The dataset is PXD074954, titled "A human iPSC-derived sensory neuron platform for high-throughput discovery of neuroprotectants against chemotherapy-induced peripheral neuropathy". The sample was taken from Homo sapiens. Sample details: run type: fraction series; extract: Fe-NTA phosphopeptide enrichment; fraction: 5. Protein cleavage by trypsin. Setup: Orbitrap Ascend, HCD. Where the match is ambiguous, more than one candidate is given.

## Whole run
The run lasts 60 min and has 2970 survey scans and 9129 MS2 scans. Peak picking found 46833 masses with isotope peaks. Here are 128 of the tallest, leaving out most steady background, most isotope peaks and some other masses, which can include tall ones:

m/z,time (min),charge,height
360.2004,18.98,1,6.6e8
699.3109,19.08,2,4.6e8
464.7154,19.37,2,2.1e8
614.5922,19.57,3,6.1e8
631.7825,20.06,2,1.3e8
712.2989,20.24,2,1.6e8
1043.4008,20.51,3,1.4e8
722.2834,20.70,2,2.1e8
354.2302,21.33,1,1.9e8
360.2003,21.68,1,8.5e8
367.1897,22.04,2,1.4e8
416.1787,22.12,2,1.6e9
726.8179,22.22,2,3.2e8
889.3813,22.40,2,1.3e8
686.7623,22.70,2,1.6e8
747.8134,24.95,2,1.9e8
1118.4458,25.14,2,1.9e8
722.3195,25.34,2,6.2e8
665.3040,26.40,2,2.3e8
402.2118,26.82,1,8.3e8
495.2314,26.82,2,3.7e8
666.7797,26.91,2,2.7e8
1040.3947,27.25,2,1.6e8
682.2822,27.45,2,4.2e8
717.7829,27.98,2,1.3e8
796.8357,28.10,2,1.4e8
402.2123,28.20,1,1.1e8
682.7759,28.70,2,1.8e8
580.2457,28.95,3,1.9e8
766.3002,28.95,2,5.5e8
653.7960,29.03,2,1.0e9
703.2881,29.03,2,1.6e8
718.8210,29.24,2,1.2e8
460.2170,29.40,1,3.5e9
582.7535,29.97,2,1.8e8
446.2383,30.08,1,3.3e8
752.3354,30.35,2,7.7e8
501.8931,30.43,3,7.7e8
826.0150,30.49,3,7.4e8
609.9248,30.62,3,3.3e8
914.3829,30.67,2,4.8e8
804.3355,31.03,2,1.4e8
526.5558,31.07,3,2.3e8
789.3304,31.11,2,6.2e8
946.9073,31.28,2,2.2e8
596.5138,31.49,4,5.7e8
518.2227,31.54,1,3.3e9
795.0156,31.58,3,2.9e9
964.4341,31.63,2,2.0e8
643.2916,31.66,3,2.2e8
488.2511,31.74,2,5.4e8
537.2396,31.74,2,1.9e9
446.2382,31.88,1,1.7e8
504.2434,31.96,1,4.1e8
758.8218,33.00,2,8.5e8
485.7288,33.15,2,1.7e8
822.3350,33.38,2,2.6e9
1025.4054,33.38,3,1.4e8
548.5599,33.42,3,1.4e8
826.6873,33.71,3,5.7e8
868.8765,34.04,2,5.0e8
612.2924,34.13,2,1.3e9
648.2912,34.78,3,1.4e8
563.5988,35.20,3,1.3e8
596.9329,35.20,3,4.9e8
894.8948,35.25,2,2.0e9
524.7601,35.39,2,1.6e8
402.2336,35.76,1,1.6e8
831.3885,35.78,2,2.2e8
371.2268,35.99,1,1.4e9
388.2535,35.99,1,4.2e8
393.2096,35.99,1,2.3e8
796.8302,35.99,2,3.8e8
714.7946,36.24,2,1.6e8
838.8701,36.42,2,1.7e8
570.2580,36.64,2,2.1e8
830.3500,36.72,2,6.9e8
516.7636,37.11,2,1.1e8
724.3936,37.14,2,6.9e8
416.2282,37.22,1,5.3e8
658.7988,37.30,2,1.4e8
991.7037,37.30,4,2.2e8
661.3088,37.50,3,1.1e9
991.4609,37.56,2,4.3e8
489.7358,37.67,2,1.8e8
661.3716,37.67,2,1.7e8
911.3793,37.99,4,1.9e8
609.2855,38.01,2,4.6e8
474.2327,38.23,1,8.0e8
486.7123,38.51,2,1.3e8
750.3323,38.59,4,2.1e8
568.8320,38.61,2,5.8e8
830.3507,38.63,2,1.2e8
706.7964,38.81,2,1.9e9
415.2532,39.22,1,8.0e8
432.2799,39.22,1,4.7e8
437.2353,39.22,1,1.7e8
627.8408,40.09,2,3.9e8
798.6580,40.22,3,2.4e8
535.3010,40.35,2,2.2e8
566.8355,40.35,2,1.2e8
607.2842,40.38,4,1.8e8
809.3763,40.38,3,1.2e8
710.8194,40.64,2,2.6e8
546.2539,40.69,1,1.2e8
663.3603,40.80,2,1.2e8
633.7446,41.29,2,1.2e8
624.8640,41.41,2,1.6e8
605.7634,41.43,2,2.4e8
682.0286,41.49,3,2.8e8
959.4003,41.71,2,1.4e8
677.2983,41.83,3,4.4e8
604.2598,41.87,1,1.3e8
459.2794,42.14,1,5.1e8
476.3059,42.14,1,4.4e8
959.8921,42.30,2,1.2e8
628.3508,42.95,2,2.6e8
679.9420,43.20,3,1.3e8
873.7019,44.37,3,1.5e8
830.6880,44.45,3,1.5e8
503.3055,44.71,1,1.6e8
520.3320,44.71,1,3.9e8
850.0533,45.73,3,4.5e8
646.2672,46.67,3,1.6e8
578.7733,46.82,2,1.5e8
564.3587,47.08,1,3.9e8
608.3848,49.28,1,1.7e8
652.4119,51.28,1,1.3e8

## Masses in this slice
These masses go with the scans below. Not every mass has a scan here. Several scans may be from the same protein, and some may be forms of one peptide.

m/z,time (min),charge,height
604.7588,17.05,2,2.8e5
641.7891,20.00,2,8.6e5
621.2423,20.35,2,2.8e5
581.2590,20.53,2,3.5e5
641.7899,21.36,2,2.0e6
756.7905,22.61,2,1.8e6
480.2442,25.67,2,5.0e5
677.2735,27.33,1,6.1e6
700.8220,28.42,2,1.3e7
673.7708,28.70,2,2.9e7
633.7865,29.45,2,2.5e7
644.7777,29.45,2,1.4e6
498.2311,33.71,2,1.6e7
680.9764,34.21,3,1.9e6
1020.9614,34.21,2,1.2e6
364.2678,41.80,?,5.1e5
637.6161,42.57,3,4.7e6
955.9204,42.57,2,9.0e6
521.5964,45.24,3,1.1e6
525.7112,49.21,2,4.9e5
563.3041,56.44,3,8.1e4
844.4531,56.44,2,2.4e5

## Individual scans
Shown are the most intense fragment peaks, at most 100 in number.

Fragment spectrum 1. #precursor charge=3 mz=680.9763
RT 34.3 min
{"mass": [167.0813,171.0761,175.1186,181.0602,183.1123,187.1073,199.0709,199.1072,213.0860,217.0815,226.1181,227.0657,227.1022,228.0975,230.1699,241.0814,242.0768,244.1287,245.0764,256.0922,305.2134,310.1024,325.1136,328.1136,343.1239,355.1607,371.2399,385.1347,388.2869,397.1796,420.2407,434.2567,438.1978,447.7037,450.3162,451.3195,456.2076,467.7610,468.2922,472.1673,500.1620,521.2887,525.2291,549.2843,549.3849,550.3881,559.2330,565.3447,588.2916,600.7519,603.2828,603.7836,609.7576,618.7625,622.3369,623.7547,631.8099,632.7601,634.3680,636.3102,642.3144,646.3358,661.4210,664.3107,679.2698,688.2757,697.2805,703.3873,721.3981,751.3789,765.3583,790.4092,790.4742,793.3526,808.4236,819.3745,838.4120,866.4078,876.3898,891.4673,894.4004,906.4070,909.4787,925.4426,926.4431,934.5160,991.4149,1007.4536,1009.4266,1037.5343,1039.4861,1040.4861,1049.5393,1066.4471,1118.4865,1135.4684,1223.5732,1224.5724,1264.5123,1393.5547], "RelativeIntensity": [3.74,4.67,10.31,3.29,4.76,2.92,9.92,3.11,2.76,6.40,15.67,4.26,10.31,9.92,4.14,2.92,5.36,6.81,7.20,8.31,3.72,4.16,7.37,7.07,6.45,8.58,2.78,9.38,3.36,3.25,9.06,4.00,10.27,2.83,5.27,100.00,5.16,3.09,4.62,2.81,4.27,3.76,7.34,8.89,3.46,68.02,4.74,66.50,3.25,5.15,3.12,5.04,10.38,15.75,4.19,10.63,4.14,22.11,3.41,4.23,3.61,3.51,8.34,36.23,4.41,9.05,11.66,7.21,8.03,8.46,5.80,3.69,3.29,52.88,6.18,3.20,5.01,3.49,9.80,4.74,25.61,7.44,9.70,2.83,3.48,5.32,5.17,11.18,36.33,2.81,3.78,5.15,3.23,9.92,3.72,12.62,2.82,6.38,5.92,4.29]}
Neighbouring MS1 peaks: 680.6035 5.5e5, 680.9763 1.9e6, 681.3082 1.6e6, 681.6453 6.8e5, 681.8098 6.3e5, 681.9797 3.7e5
Best hit: [TMTpro]-DEDETDGS[Phospho]EEVK[TMTpro] - 0.99
Fragment assignments: 199.07: internal-TD-H2O, 217.08: internal-TD, 227.07: internal-ED-H2O, 245.08: internal-ED, 305.21: cleaved tag, 420.24: b_1, 451.32: y_1, 467.76: y_6-H3PO4++, 521.29: a_2, 549.28: b_2, 550.39: y_2, 636.31: a_3, 661.42: y_3-H2O, 664.31: b_3, 765.36: a_4, 793.35: b_4, 866.41: a_5, 876.39: b_5-H2O, 894.40: b_5, 934.52: y_6-H3PO4, 991.41: b_6-H2O, 1009.43: b_6, 1049.54: y_7-H3PO4, 1066.45: b_7, 1135.47: b_8-H3PO4, 1264.51: b_9-H3PO4, 1393.55: b_10-H3PO4

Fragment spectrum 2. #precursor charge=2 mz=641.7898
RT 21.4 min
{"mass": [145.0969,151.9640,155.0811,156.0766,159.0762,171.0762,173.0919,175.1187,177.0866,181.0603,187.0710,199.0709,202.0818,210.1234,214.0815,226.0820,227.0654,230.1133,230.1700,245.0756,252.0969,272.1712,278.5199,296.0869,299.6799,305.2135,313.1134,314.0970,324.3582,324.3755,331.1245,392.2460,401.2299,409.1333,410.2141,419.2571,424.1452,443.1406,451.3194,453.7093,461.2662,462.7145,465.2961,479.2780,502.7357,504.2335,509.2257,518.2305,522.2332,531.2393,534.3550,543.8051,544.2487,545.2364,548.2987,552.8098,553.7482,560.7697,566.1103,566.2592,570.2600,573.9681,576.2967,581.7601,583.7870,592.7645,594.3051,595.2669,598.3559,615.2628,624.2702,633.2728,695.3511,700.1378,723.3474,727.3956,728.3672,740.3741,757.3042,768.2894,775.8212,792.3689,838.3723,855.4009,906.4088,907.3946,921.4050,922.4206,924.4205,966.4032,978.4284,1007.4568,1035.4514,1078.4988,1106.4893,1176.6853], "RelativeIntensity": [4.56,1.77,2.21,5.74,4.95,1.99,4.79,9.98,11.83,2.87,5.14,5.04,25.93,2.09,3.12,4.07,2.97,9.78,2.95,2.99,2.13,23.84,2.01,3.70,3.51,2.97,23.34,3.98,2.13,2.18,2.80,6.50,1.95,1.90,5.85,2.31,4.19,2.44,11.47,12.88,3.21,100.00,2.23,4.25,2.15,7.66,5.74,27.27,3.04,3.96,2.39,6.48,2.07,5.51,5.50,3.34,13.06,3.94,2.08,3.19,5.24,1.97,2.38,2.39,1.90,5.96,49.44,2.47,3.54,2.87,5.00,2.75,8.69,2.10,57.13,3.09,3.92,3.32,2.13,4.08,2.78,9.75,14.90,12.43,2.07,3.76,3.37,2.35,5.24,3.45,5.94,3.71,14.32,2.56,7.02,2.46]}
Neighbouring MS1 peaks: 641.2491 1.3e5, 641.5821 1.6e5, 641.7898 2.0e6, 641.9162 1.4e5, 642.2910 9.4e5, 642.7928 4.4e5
Best hit: [TMTpro]-SSDEDS[Dehydrated]QATG - 0.90
Fragment assignments: 159.08: y_2-H2O, 177.09: y_2, 230.11: y_3-H2O, 296.09: internal-EDS[Dehydrated]-H2O, 305.21: cleaved tag, 313.11: internal-DS[Dehydrated]Q, 314.10: internal-EDS[Dehydrated], 392.25: b_1, 461.27: b_2-H2O, 479.28: b_2, 576.30: b_3-H2O, 594.31: b_3, 633.27: precursor-NH3++, 695.35: a_4, 723.35: b_4, 838.37: b_5, 907.39: b_6, 1007.46: a_7, 1035.45: b_7, 1078.50: a_8, 1106.49: b_8

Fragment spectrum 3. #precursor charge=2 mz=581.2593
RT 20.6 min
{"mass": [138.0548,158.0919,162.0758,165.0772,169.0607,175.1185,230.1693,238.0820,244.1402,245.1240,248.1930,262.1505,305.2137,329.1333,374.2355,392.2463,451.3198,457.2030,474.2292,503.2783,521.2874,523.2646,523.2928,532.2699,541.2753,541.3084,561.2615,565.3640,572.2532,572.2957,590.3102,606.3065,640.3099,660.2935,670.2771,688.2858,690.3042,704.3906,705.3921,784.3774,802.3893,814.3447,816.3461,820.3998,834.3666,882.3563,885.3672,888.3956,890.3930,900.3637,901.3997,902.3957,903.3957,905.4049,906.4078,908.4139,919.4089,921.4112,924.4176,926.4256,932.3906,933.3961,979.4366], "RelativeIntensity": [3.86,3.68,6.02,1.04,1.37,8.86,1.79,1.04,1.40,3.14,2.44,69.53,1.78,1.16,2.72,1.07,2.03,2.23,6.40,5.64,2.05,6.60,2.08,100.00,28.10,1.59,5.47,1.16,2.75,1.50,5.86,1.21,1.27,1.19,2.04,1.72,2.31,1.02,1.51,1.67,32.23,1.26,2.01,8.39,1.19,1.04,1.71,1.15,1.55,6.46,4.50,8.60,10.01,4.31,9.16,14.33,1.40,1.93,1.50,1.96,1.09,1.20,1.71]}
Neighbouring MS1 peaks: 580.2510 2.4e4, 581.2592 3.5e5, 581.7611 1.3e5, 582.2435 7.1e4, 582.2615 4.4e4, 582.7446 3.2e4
Best hit: [TMTpro]-S[Phospho]ESPDSR - 0.80; else [TMTpro]-SES[Phospho]PDSR - 0.15
The peaks do not settle the modification site.
Fragment assignments (first sequence): 158.09: y_1-NH3, 175.12: y_1, 244.14: y_2-H2O, 245.12: y_2-NH3, 262.15: y_2, 305.21: cleaved tag, 457.20: y_4-NH3, 474.23: y_4, 503.28: b_2-H3PO4, 532.27: precursor-H3PO4++, 561.26: y_5, 572.25: precursor-H2O++, 590.31: b_3-H3PO4, 660.29: a_3, 670.28: b_3-H2O, 688.29: b_3, 690.30: y_6, 802.39: b_5-H3PO4, 882.36: b_5-H2O, 900.36: b_5

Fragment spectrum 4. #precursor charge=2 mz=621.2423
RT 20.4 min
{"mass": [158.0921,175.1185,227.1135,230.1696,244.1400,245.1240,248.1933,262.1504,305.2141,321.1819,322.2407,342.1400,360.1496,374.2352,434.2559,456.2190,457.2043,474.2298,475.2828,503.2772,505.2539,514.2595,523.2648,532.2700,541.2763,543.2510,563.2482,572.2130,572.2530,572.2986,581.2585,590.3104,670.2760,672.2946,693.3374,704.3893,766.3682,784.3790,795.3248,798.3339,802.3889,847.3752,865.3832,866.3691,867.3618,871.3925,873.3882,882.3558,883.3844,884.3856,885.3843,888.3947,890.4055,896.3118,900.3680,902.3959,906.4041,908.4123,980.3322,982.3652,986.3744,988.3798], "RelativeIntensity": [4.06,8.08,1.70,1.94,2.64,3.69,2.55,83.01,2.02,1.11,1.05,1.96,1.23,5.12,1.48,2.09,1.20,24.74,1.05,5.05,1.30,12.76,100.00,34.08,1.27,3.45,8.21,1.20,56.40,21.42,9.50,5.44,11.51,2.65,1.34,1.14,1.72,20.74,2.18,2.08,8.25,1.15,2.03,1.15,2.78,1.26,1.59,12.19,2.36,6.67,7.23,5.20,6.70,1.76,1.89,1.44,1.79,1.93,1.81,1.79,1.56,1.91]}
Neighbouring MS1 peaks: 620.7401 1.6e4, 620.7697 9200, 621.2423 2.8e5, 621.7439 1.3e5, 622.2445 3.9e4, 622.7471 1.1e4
Best hit: [TMTpro]-S[Phospho]ES[Phospho]PDSR - 0.99
Fragment assignments: 158.09: y_1-NH3, 175.12: y_1, 244.14: y_2-H2O, 245.12: y_2-NH3, 262.15: y_2, 305.21: cleaved tag, 360.15: y_3-NH3, 456.22: y_4-H2O, 457.20: y_4-NH3, 474.23: y_4, 503.28: b_2-H3PO4, 543.25: y_5-H3PO4, 572.25: precursor-H3PO4++, 670.28: b_3-H3PO4, 672.29: y_6-H3PO4, 882.36: b_5-H3PO4, 980.33: b_5

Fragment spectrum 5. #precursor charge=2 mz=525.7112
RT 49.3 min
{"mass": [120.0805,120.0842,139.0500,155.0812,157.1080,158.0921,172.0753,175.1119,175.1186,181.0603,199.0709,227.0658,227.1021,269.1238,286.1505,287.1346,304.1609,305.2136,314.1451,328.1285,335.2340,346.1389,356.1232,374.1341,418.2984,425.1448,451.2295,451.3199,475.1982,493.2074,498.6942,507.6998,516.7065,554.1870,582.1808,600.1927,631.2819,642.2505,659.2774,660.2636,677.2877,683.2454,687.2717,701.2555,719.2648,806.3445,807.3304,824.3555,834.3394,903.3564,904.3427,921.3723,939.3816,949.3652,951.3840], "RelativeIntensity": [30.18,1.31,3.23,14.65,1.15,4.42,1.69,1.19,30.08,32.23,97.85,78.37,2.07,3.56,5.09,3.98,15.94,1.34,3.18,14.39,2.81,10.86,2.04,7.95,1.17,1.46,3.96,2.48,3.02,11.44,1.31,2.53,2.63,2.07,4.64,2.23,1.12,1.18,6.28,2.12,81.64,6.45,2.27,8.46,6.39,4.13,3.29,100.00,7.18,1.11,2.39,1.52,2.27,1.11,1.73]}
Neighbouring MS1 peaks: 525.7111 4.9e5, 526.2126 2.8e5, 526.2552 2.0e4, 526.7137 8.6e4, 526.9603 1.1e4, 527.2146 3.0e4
Best hit: no reliable match

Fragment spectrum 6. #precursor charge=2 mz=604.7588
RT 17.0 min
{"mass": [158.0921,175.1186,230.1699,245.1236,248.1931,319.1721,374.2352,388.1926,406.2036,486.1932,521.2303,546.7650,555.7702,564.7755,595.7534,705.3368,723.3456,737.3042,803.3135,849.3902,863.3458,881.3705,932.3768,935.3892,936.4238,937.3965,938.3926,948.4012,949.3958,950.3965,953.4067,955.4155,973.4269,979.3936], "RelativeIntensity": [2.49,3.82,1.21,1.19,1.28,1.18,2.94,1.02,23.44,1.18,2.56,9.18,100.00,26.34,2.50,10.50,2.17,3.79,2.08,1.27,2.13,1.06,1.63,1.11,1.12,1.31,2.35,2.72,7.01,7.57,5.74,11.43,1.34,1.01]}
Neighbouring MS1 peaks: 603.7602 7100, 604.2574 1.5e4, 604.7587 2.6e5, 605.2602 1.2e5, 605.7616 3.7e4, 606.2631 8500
Best hit: [TMTpro]-S[Phospho]SEDSGSR - 0.98
Fragment assignments: 158.09: y_1-NH3, 175.12: y_1, 245.12: y_2-NH3, 319.17: y_3, 388.19: y_4-H2O, 406.20: y_4, 521.23: y_5, 555.77: precursor-H3PO4++, 595.75: precursor-H2O++, 705.34: b_4-H3PO4, 737.30: y_7, 803.31: b_4, 849.39: b_6-H3PO4, 936.42: b_7-H3PO4

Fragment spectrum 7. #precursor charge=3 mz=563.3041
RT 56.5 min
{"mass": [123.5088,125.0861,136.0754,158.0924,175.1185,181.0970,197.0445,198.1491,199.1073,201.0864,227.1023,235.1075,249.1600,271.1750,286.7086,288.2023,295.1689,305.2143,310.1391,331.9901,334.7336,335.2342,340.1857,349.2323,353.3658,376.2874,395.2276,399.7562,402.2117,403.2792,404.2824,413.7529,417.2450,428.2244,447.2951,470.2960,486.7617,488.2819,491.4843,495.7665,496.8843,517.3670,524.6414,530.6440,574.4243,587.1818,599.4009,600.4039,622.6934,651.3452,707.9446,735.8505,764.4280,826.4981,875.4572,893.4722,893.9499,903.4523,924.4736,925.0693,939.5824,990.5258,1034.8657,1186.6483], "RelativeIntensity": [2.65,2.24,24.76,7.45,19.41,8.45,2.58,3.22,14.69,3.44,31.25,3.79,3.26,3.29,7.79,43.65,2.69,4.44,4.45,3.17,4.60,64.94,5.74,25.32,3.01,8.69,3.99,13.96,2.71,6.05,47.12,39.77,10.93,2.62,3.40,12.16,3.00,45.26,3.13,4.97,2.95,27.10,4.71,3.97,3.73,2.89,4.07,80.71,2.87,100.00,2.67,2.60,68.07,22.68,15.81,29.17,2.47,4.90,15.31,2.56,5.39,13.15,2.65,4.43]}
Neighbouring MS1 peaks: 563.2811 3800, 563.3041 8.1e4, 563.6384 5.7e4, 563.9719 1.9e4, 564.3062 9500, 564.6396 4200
Best hit: [TMTpro]-VLT[Phospho]PELYAELR - 0.99
Fragment assignments: 136.08: Imm-Y, 158.09: y_1-NH3, 175.12: y_1, 199.11: internal-PE-CO, 201.09: internal-AE, 227.10: internal-PE, 235.11: internal-YA, 271.18: y_2-NH3, 288.20: y_2, 305.21: cleaved tag, 340.19: internal-PEL, 376.29: a_1, 404.28: b_1, 417.25: y_3, 486.76: y_8-H2O++, 488.28: y_4, 495.77: y_8++, 517.37: b_2, 530.64: precursor-H3PO4+++, 600.40: b_3-H3PO4, 651.35: y_5, 764.43: y_6, 826.50: b_5-H3PO4, 875.46: y_7-H2O, 893.47: y_7, 924.47: b_5, 939.58: b_6-H3PO4, 990.53: y_8, 1186.65: y_10-H3PO4

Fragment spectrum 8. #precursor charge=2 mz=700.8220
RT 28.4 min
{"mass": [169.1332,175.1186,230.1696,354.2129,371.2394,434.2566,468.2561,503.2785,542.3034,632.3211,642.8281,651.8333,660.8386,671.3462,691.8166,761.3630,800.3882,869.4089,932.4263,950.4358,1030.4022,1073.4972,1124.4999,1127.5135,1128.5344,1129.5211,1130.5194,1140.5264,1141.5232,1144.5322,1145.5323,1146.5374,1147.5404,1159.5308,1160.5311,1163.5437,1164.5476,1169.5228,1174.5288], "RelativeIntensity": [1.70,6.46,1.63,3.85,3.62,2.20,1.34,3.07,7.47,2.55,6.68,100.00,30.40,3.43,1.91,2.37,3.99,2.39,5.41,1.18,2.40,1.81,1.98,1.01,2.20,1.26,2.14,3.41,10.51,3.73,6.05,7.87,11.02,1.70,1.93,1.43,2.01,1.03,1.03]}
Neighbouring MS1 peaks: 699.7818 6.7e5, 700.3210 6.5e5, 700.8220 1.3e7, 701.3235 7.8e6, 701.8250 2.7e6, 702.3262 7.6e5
Best hit: [TMTpro]-ES[Phospho]EEGNPVR - 0.99
Fragment assignments: 175.12: y_1, 354.21: y_3-NH3, 371.24: y_3, 434.26: b_1, 468.26: y_4-NH3, 503.28: b_2-H3PO4, 542.30: y_5, 632.32: b_3-H3PO4, 651.83: precursor-H3PO4++, 671.35: y_6, 691.82: precursor-H2O++, 761.36: b_4-H3PO4, 800.39: y_7, 869.41: y_8-H3PO4, 932.43: b_6-H3PO4, 1030.40: b_6

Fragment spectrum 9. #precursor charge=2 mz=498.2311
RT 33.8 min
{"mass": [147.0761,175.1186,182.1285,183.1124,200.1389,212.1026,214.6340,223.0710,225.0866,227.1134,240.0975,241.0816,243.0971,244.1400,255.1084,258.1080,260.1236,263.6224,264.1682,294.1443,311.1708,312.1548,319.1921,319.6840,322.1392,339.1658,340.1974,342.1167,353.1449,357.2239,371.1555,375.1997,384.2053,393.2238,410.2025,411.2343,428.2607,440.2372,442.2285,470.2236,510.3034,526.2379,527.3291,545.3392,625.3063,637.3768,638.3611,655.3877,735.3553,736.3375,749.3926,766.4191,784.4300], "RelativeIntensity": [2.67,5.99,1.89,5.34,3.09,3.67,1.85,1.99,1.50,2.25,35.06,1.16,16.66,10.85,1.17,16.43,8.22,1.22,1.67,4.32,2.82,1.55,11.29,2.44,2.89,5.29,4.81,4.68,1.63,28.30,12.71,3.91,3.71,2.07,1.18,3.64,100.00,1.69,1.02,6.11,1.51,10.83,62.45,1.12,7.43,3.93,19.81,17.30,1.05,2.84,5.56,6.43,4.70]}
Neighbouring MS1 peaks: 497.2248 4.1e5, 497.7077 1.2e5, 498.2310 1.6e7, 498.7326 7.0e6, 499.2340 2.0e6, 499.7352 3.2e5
Best hit: [Acetyl]-AEQVALS[Phospho]R - 0.99
Fragment assignments: 175.12: y_1, 214.63: y_4-H3PO4++, 225.09: b_2-H2O, 240.10: internal-EQ-H2O, 243.10: b_2, 244.14: y_2-H3PO4, 255.11: y_4-NH3++, 258.11: internal-EQ, 263.62: y_4++, 264.17: y_5-H3PO4++, 342.12: y_2, 353.14: b_3-H2O, 357.22: y_3-H3PO4, 371.16: b_3, 428.26: y_4-H3PO4, 442.23: a_4, 470.22: b_4, 526.24: y_4, 527.33: y_5-H3PO4, 625.31: y_5, 655.39: y_6-H3PO4, 735.36: y_6-H2O, 736.34: y_6-NH3, 784.43: y_7-H3PO4

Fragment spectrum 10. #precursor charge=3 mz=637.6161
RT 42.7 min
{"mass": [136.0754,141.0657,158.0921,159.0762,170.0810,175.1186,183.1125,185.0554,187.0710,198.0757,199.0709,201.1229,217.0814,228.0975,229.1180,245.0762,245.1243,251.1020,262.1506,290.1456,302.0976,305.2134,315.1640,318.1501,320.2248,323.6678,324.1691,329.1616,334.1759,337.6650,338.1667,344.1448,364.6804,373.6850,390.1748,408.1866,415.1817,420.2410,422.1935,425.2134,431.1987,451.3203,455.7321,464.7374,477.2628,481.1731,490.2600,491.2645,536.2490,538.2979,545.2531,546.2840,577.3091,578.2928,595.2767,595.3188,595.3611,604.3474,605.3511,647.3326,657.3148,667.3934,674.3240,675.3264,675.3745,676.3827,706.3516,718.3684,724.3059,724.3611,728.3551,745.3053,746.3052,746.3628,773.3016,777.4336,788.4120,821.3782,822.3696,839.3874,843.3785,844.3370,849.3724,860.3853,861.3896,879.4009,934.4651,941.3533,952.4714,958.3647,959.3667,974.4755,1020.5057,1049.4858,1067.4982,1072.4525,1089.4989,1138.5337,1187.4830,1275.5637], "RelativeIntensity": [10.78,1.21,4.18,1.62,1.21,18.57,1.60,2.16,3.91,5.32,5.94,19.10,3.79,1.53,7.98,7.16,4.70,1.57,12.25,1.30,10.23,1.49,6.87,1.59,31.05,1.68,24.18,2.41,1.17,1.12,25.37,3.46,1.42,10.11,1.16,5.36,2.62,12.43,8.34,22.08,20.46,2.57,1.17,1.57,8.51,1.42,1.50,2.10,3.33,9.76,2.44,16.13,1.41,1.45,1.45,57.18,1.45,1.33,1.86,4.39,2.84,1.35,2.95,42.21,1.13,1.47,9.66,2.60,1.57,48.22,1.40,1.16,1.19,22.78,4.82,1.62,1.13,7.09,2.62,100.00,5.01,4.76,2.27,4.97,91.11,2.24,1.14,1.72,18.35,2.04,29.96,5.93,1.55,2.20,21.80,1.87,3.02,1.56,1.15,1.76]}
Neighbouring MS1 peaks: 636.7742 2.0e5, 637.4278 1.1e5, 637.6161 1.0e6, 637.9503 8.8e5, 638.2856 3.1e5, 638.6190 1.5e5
Best hit: [TMTpro]-N[Deamidated]GS[Phospho]EADIDEGLYSR - 0.90
Fragment assignments: 136.08: Imm-Y, 158.09: y_1-NH3, 159.08: internal-AD-CO, 175.12: y_1, 187.07: internal-AD, 201.12: internal-DI-CO, 217.08: internal-DE-CO, 229.12: internal-DI, 245.08: internal-DE, 245.12: y_2-NH3, 251.10: internal-YS, 262.15: y_2, 302.10: internal-DEG, 305.21: cleaved tag, 334.18: internal-GLY, 344.14: internal-DID, 408.19: y_3-NH3, 415.18: internal-ADID, 420.24: b_1, 425.21: y_3, 477.26: b_2, 538.30: y_4, 546.28: b_3-H3PO4, 577.31: y_5-H2O, 578.29: y_5-NH3, 595.32: y_5, 675.33: b_4-H3PO4, 706.35: y_6-H2O, 724.36: y_6, 745.31: a_4, 746.31: y_13++, 746.36: b_5-H3PO4, 773.30: b_4, 821.38: y_7-H2O, 839.39: y_7, 844.34: b_5, 861.39: b_6-H3PO4, 934.47: y_8-H2O, 941.35: b_6-H2O, 952.47: y_8, 959.37: b_6, 974.48: b_7-H3PO4, 1049.49: y_9-H2O, 1067.50: y_9, 1072.45: b_7, 1089.50: b_8-H3PO4, 1138.53: y_10, 1187.48: b_8, 1275.56: b_10-H3PO4

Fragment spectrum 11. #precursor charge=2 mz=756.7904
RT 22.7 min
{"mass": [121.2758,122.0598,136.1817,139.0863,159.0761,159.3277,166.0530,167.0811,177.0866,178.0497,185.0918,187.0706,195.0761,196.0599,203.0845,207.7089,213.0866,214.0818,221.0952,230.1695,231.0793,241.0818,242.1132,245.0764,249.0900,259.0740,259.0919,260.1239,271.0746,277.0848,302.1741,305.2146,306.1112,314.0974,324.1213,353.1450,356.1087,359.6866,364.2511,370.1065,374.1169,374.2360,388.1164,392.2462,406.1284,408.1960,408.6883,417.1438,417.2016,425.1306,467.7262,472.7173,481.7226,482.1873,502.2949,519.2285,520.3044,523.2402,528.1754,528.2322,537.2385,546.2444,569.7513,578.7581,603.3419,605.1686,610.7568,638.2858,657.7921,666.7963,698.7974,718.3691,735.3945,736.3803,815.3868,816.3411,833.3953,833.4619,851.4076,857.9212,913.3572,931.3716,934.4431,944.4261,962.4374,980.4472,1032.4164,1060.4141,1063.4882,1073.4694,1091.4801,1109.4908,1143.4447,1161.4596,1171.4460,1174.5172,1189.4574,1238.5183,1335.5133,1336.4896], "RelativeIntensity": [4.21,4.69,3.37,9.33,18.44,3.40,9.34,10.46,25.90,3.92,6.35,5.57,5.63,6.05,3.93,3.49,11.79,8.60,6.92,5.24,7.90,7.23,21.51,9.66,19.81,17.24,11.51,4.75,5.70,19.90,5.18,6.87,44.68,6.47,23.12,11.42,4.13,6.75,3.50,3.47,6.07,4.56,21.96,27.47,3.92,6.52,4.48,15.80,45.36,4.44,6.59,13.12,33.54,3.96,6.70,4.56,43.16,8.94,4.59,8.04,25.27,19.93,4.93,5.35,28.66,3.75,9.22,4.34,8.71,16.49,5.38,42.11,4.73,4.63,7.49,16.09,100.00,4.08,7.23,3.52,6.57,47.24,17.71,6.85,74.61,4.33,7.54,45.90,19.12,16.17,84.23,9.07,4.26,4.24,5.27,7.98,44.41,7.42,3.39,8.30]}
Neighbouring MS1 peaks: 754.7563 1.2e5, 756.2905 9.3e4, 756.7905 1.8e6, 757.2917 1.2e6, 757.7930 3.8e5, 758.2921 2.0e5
Best hit: [TMTpro]-SQT[Phospho]DDEEM[Oxidation]TG - 0.99
Fragment assignments: 159.08: y_2-H2O, 177.09: y_2, 221.10: internal-M[Oxidation]T-CO, 231.08: internal-M[Oxidation]T-H2O, 241.08: internal-EE-H2O, 245.08: internal-DE, 249.09: internal-M[Oxidation]T, 259.07: internal-EM[Oxidation]-H2O, 259.09: internal-EE, 260.12: y_3-CH4SO, 277.08: internal-EM[Oxidation], 305.21: cleaved tag, 306.11: y_3-H2O, 324.12: y_3, 356.11: internal-DEE-H2O, 364.25: a_1, 374.12: internal-DEE, 388.12: internal-EEM[Oxidation]-H2O, 392.25: b_1, 406.13: internal-EEM[Oxidation], 502.29: b_2-H2O, 520.30: b_2, 603.34: b_3-H3PO4, 718.37: b_4-H3PO4, 816.34: b_4, 833.40: b_5-H3PO4, 913.36: b_5-H2O, 931.37: b_5, 962.44: b_6-H3PO4, 1032.42: a_6, 1060.41: b_6, 1091.48: b_7-H3PO4, 1161.46: a_7, 1171.45: b_7-H2O, 1189.46: b_7, 1238.52: b_8-H3PO4, 1336.49: b_8

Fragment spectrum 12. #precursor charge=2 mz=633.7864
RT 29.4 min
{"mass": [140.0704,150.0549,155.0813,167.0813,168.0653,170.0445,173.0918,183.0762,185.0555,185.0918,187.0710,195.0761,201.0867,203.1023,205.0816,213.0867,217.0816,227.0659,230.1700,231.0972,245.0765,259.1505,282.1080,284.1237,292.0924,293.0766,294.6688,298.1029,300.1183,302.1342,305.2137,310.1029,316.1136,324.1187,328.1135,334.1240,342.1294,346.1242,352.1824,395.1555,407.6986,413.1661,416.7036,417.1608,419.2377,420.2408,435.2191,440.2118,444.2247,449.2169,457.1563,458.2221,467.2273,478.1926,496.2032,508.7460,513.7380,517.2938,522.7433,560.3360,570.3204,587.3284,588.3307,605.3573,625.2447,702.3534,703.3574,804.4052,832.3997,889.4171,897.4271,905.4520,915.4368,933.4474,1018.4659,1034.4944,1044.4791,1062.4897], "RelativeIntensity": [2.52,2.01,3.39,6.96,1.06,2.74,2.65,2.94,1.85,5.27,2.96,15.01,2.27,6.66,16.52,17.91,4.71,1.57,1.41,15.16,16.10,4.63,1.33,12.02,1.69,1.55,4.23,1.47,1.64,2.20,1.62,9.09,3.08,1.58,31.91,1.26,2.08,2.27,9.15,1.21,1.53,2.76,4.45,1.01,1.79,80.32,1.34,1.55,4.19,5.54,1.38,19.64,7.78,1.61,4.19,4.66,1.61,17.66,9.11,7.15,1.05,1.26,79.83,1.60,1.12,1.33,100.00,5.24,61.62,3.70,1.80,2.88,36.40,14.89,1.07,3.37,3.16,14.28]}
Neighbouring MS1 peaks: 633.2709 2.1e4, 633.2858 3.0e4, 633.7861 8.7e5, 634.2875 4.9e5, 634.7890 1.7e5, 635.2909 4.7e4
Best hit: [TMTpro]-DPADETEAD - 0.99
Fragment assignments: 173.09: internal-EA-CO, 183.08: internal-EA-H2O, 187.07: y_2-H2O, 201.09: internal-EA, 203.10: internal-ET-CO, 205.08: y_2, 213.09: internal-ET-H2O, 217.08: internal-DE-CO, 227.07: internal-DE-H2O, 231.10: internal-ET, 245.08: internal-DE, 284.12: internal-PAD, 302.13: internal-TEA, 305.21: cleaved tag, 316.11: y_3-H2O, 328.11: internal-DET-H2O, 334.12: y_3, 346.12: internal-DET, 413.17: internal-PADE, 417.16: y_4-H2O, 420.24: b_1, 517.29: b_2, 560.34: a_3, 570.32: b_3-H2O, 588.33: b_3, 703.36: b_4, 804.41: a_5, 832.40: b_5, 905.45: a_6, 915.44: b_6-H2O, 933.45: b_6, 1034.49: a_7, 1044.48: b_7-H2O, 1062.49: b_7

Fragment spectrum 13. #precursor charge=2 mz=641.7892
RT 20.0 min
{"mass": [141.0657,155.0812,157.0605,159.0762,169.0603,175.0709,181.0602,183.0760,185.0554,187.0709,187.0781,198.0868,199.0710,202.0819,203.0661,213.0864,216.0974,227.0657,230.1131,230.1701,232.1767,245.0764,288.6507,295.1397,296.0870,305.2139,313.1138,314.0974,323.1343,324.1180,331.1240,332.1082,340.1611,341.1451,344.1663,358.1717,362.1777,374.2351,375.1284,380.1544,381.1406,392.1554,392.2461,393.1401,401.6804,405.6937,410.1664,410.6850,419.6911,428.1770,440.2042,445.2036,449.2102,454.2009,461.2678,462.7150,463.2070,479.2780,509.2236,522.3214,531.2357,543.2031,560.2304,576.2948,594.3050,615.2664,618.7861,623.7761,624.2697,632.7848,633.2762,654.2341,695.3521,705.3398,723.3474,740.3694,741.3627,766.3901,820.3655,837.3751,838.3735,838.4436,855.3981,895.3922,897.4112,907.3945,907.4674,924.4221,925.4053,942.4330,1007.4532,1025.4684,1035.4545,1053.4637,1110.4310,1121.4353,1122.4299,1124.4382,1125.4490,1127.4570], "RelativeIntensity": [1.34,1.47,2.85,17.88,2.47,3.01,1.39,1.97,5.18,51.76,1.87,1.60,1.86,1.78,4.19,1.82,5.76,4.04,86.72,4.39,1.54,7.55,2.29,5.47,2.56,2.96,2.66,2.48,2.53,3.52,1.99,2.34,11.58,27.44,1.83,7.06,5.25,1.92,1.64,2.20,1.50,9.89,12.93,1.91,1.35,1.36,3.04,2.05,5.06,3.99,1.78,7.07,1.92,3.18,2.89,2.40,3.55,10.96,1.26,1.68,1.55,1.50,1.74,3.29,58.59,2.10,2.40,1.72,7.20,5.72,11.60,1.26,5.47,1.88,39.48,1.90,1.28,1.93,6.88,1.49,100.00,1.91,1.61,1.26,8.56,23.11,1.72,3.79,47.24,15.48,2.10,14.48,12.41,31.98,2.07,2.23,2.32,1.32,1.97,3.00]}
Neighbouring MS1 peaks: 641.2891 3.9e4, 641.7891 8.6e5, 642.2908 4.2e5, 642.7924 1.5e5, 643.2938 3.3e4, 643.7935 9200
Same precursor as scan 2. A modification may sit on another residue here, which would move the fragments between the two sites. The peaks in common include that scan's b_1, b_2, b_3, b_4 and b_5.
Best hit: [TMTpro]-SSDEDSQAT[Dehydrated]G - 0.90
Fragment assignments: 141.07: y_2-H2O, 155.08: internal-AT[Dehydrated], 159.08: y_2, 175.07: internal-SD-CO, 185.06: internal-SD-H2O, 198.09: internal-SQ-H2O, 203.07: internal-SD, 216.10: internal-SQ, 227.07: internal-DE-H2O, 230.11: y_3, 245.08: internal-DE, 305.21: cleaved tag, 313.11: internal-DSQ-H2O, 314.10: internal-SDE-H2O, 331.12: internal-DSQ, 332.11: internal-SDE, 340.16: y_4-H2O, 341.15: y_4-NH3, 358.17: y_4, 392.25: b_1, 428.18: y_5-NH3, 445.20: y_5, 461.27: b_2-H2O, 479.28: b_2, 543.20: y_6-NH3, 560.23: y_6, 576.29: b_3-H2O, 594.31: b_3, 632.78: precursor-H2O++, 633.28: precursor-NH3++, 695.35: a_4, 705.34: b_4-H2O, 723.35: b_4, 820.37: b_5-H2O, 838.37: b_5, 897.41: a_6, 907.39: b_6-H2O, 925.41: b_6, 1025.47: a_7, 1035.45: b_7-H2O, 1053.46: b_7

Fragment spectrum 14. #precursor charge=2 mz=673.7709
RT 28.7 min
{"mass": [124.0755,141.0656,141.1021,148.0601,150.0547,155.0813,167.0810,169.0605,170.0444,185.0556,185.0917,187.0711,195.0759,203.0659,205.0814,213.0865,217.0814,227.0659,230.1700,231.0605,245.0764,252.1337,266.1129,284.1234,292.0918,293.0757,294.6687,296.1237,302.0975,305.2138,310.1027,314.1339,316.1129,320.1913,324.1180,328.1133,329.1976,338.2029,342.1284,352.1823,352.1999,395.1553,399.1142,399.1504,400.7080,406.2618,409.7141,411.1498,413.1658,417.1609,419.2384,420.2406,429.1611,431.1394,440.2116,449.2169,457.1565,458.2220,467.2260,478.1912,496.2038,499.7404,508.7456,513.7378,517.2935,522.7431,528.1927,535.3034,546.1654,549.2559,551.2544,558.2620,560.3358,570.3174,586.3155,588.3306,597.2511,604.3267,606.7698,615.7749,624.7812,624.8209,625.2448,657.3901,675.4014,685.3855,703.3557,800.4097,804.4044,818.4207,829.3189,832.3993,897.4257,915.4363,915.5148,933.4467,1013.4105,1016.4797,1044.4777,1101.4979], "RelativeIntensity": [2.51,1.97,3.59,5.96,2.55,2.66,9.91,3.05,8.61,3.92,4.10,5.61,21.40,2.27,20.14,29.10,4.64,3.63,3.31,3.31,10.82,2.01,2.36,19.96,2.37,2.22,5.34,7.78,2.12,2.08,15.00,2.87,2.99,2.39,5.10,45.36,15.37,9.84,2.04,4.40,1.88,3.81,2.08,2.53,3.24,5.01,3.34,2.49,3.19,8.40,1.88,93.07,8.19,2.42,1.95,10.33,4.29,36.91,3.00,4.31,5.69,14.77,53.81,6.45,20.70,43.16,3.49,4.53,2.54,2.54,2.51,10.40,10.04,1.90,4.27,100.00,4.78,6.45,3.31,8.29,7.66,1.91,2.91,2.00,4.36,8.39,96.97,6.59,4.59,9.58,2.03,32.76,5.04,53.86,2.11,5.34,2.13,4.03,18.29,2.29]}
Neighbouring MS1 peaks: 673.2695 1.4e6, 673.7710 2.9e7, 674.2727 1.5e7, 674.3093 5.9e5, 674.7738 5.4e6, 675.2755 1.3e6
Against scan 12, this peptide measures about 79.97 Da heavier. Shared peaks include that scan's b_1, b_2, b_3, b_4, b_5 and y_2. Moved by the same mass: scan 12's b_6 to 1013.41.
Best hit: [TMTpro]-DPADET[Phospho]EAD - 0.99
Fragment assignments: 187.07: y_2-H2O, 205.08: y_2, 217.08: internal-DE-CO, 227.07: internal-DE-H2O, 245.08: internal-DE, 284.12: internal-PAD, 305.21: cleaved tag, 316.11: y_3-H2O, 413.17: internal-PADE, 417.16: y_4-H3PO4, 420.24: b_1, 517.29: b_2, 560.34: a_3, 570.32: b_3-H2O, 588.33: b_3, 624.78: precursor-H3PO4++, 703.36: b_4, 804.40: a_5, 829.32: y_8-H3PO4, 832.40: b_5, 915.44: b_6-H3PO4, 1013.41: b_6, 1044.48: b_7-H3PO4

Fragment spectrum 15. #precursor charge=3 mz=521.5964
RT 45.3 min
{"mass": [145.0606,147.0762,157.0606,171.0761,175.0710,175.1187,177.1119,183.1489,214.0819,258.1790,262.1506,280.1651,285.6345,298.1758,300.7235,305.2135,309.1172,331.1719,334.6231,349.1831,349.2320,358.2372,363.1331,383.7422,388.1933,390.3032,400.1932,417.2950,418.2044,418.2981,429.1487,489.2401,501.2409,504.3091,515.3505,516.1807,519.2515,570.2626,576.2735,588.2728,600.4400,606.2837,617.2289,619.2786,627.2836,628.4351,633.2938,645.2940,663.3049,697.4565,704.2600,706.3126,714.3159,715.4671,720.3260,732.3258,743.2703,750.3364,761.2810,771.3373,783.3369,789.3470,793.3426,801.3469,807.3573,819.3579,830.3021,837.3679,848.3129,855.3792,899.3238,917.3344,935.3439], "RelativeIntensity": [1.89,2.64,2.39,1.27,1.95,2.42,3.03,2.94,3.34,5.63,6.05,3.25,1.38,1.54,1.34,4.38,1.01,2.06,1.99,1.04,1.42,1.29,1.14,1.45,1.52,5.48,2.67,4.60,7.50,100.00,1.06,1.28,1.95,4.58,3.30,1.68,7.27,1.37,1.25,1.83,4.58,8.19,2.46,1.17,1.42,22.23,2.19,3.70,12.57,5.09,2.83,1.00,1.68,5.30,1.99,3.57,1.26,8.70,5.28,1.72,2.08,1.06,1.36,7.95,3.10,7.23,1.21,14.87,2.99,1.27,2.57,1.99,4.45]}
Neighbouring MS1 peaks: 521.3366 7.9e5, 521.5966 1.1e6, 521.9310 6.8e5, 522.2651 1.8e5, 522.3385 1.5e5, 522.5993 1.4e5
Best hit: [TMTpro]-LPISSGSTSS[Phospho]SR - 0.60; else [TMTpro]-LPISSGSTS[Phospho]SSR - 0.30; else [TMTpro]-LPISSGSTSSS[Phospho]R - 0.05
The peaks do not settle the modification site.
Fragment assignments (first sequence): 145.06: internal-SG, 147.08: internal-SS-CO, 157.06: internal-SS-H2O, 175.07: internal-SS, 175.12: y_1, 262.15: y_2, 280.17: internal-PIS-H2O, 298.18: internal-PIS, 305.21: cleaved tag, 309.12: y_5++, 331.17: y_3-H3PO4, 390.30: a_1, 418.20: y_4-H3PO4, 418.30: b_1, 429.15: y_3, 515.35: b_2, 516.18: y_4, 519.25: y_5-H3PO4, 600.44: a_3, 606.28: y_6-H3PO4, 617.23: y_5, 628.44: b_3, 663.30: y_7-H3PO4, 697.46: b_4-H2O, 704.26: y_6, 715.47: b_4, 743.27: y_7-H2O, 750.34: y_8-H3PO4, 761.28: y_7, 830.30: y_8-H2O, 837.37: y_9-H3PO4, 848.31: y_8, 917.33: y_9-H2O, 935.34: y_9

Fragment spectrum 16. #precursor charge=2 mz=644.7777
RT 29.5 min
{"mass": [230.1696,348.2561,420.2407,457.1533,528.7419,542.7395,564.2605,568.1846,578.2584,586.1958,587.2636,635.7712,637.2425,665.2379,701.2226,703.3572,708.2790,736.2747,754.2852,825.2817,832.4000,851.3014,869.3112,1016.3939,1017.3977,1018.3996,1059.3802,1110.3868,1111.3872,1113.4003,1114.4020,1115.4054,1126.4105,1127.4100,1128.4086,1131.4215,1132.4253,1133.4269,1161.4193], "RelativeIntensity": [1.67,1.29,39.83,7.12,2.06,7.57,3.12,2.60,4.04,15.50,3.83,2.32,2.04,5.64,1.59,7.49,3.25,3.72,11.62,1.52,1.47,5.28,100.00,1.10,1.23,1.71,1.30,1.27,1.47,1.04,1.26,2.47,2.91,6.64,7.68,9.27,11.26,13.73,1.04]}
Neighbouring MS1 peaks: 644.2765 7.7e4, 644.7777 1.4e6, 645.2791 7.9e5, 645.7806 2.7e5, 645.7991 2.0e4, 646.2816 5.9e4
Relative to scan 12, the neutral mass is about 21.98 Da heavier. Shared peaks include scan 12's b_1, b_4 and b_5.
Best hit: [TMTpro]-DPADETEAD, carrying a sodium ion in place of a proton (+21.982 Da) at an undetermined site - 0.90
Fragment assignments: 420.24: b_1, 457.15: y_4, 568.18: y_5-H2O, 586.20: y_5, 635.77: precursor-H2O++, 701.22: y_6, 703.36: b_4, 832.40: b_5, 851.30: y_8-H2O, 869.31: y_8

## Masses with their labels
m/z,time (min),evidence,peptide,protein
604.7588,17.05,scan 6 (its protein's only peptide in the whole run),[TMTpro]-S[Phospho]SEDSGSR,ARHGAP21 (rests on one peptide)
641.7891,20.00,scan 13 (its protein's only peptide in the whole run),[TMTpro]-SSDEDSQAT[Dehydrated]G,SLC23A2 (rests on one peptide)
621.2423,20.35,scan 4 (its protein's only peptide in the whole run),[TMTpro]-S[Phospho]ES[Phospho]PDSR,KLF12 (rests on one peptide)
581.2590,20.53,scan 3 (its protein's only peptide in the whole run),[TMTpro]-S[Phospho]ESPDSR (site uncertain),KLF12 (rests on one peptide)
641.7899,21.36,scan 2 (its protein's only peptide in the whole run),[TMTpro]-SSDEDS[Dehydrated]QATG,SLC23A2 (rests on one peptide)
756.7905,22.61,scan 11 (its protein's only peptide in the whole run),[TMTpro]-SQT[Phospho]DDEEM[Oxidation]TG,KXD1 (rests on one peptide)
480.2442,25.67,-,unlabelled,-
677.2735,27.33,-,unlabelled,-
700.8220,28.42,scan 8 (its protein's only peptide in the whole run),[TMTpro]-ES[Phospho]EEGNPVR,HTATSF1 (rests on one peptide)
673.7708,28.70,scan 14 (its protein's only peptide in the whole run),[TMTpro]-DPADET[Phospho]EAD,STMN1 (rests on one peptide)
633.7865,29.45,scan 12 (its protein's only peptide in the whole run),[TMTpro]-DPADETEAD,STMN1 (rests on one peptide)
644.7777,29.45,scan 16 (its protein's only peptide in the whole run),[TMTpro]-DPADETEAD with a sodium ion in place of a proton (+21.982 Da); the site is not settled,STMN1 (rests on one peptide)
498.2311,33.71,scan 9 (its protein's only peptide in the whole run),[Acetyl]-AEQVALS[Phospho]R,G6PD (rests on one peptide)
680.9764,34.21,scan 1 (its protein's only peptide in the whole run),[TMTpro]-DEDETDGS[Phospho]EEVK[TMTpro],PPP1R12B (rests on one peptide)
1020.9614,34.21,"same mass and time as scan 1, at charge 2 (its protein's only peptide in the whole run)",[TMTpro]-DEDETDGS[Phospho]EEVK[TMTpro],PPP1R12B (rests on one peptide)
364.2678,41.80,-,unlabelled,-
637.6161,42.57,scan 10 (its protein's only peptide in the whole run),[TMTpro]-N[Deamidated]GS[Phospho]EADIDEGLYSR,UBA1 (rests on one peptide)
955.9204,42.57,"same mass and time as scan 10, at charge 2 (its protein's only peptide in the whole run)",[TMTpro]-N[Deamidated]GS[Phospho]EADIDEGLYSR,UBA1 (rests on one peptide)
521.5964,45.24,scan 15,[TMTpro]-LPISSGSTSS[Phospho]SR (site uncertain),ADGRG1
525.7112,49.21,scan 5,unlabelled,-
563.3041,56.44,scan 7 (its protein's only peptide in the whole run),[TMTpro]-VLT[Phospho]PELYAELR,CKB (rests on one peptide)
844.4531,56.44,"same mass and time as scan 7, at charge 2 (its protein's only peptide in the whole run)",[TMTpro]-VLT[Phospho]PELYAELR,CKB (rests on one peptide)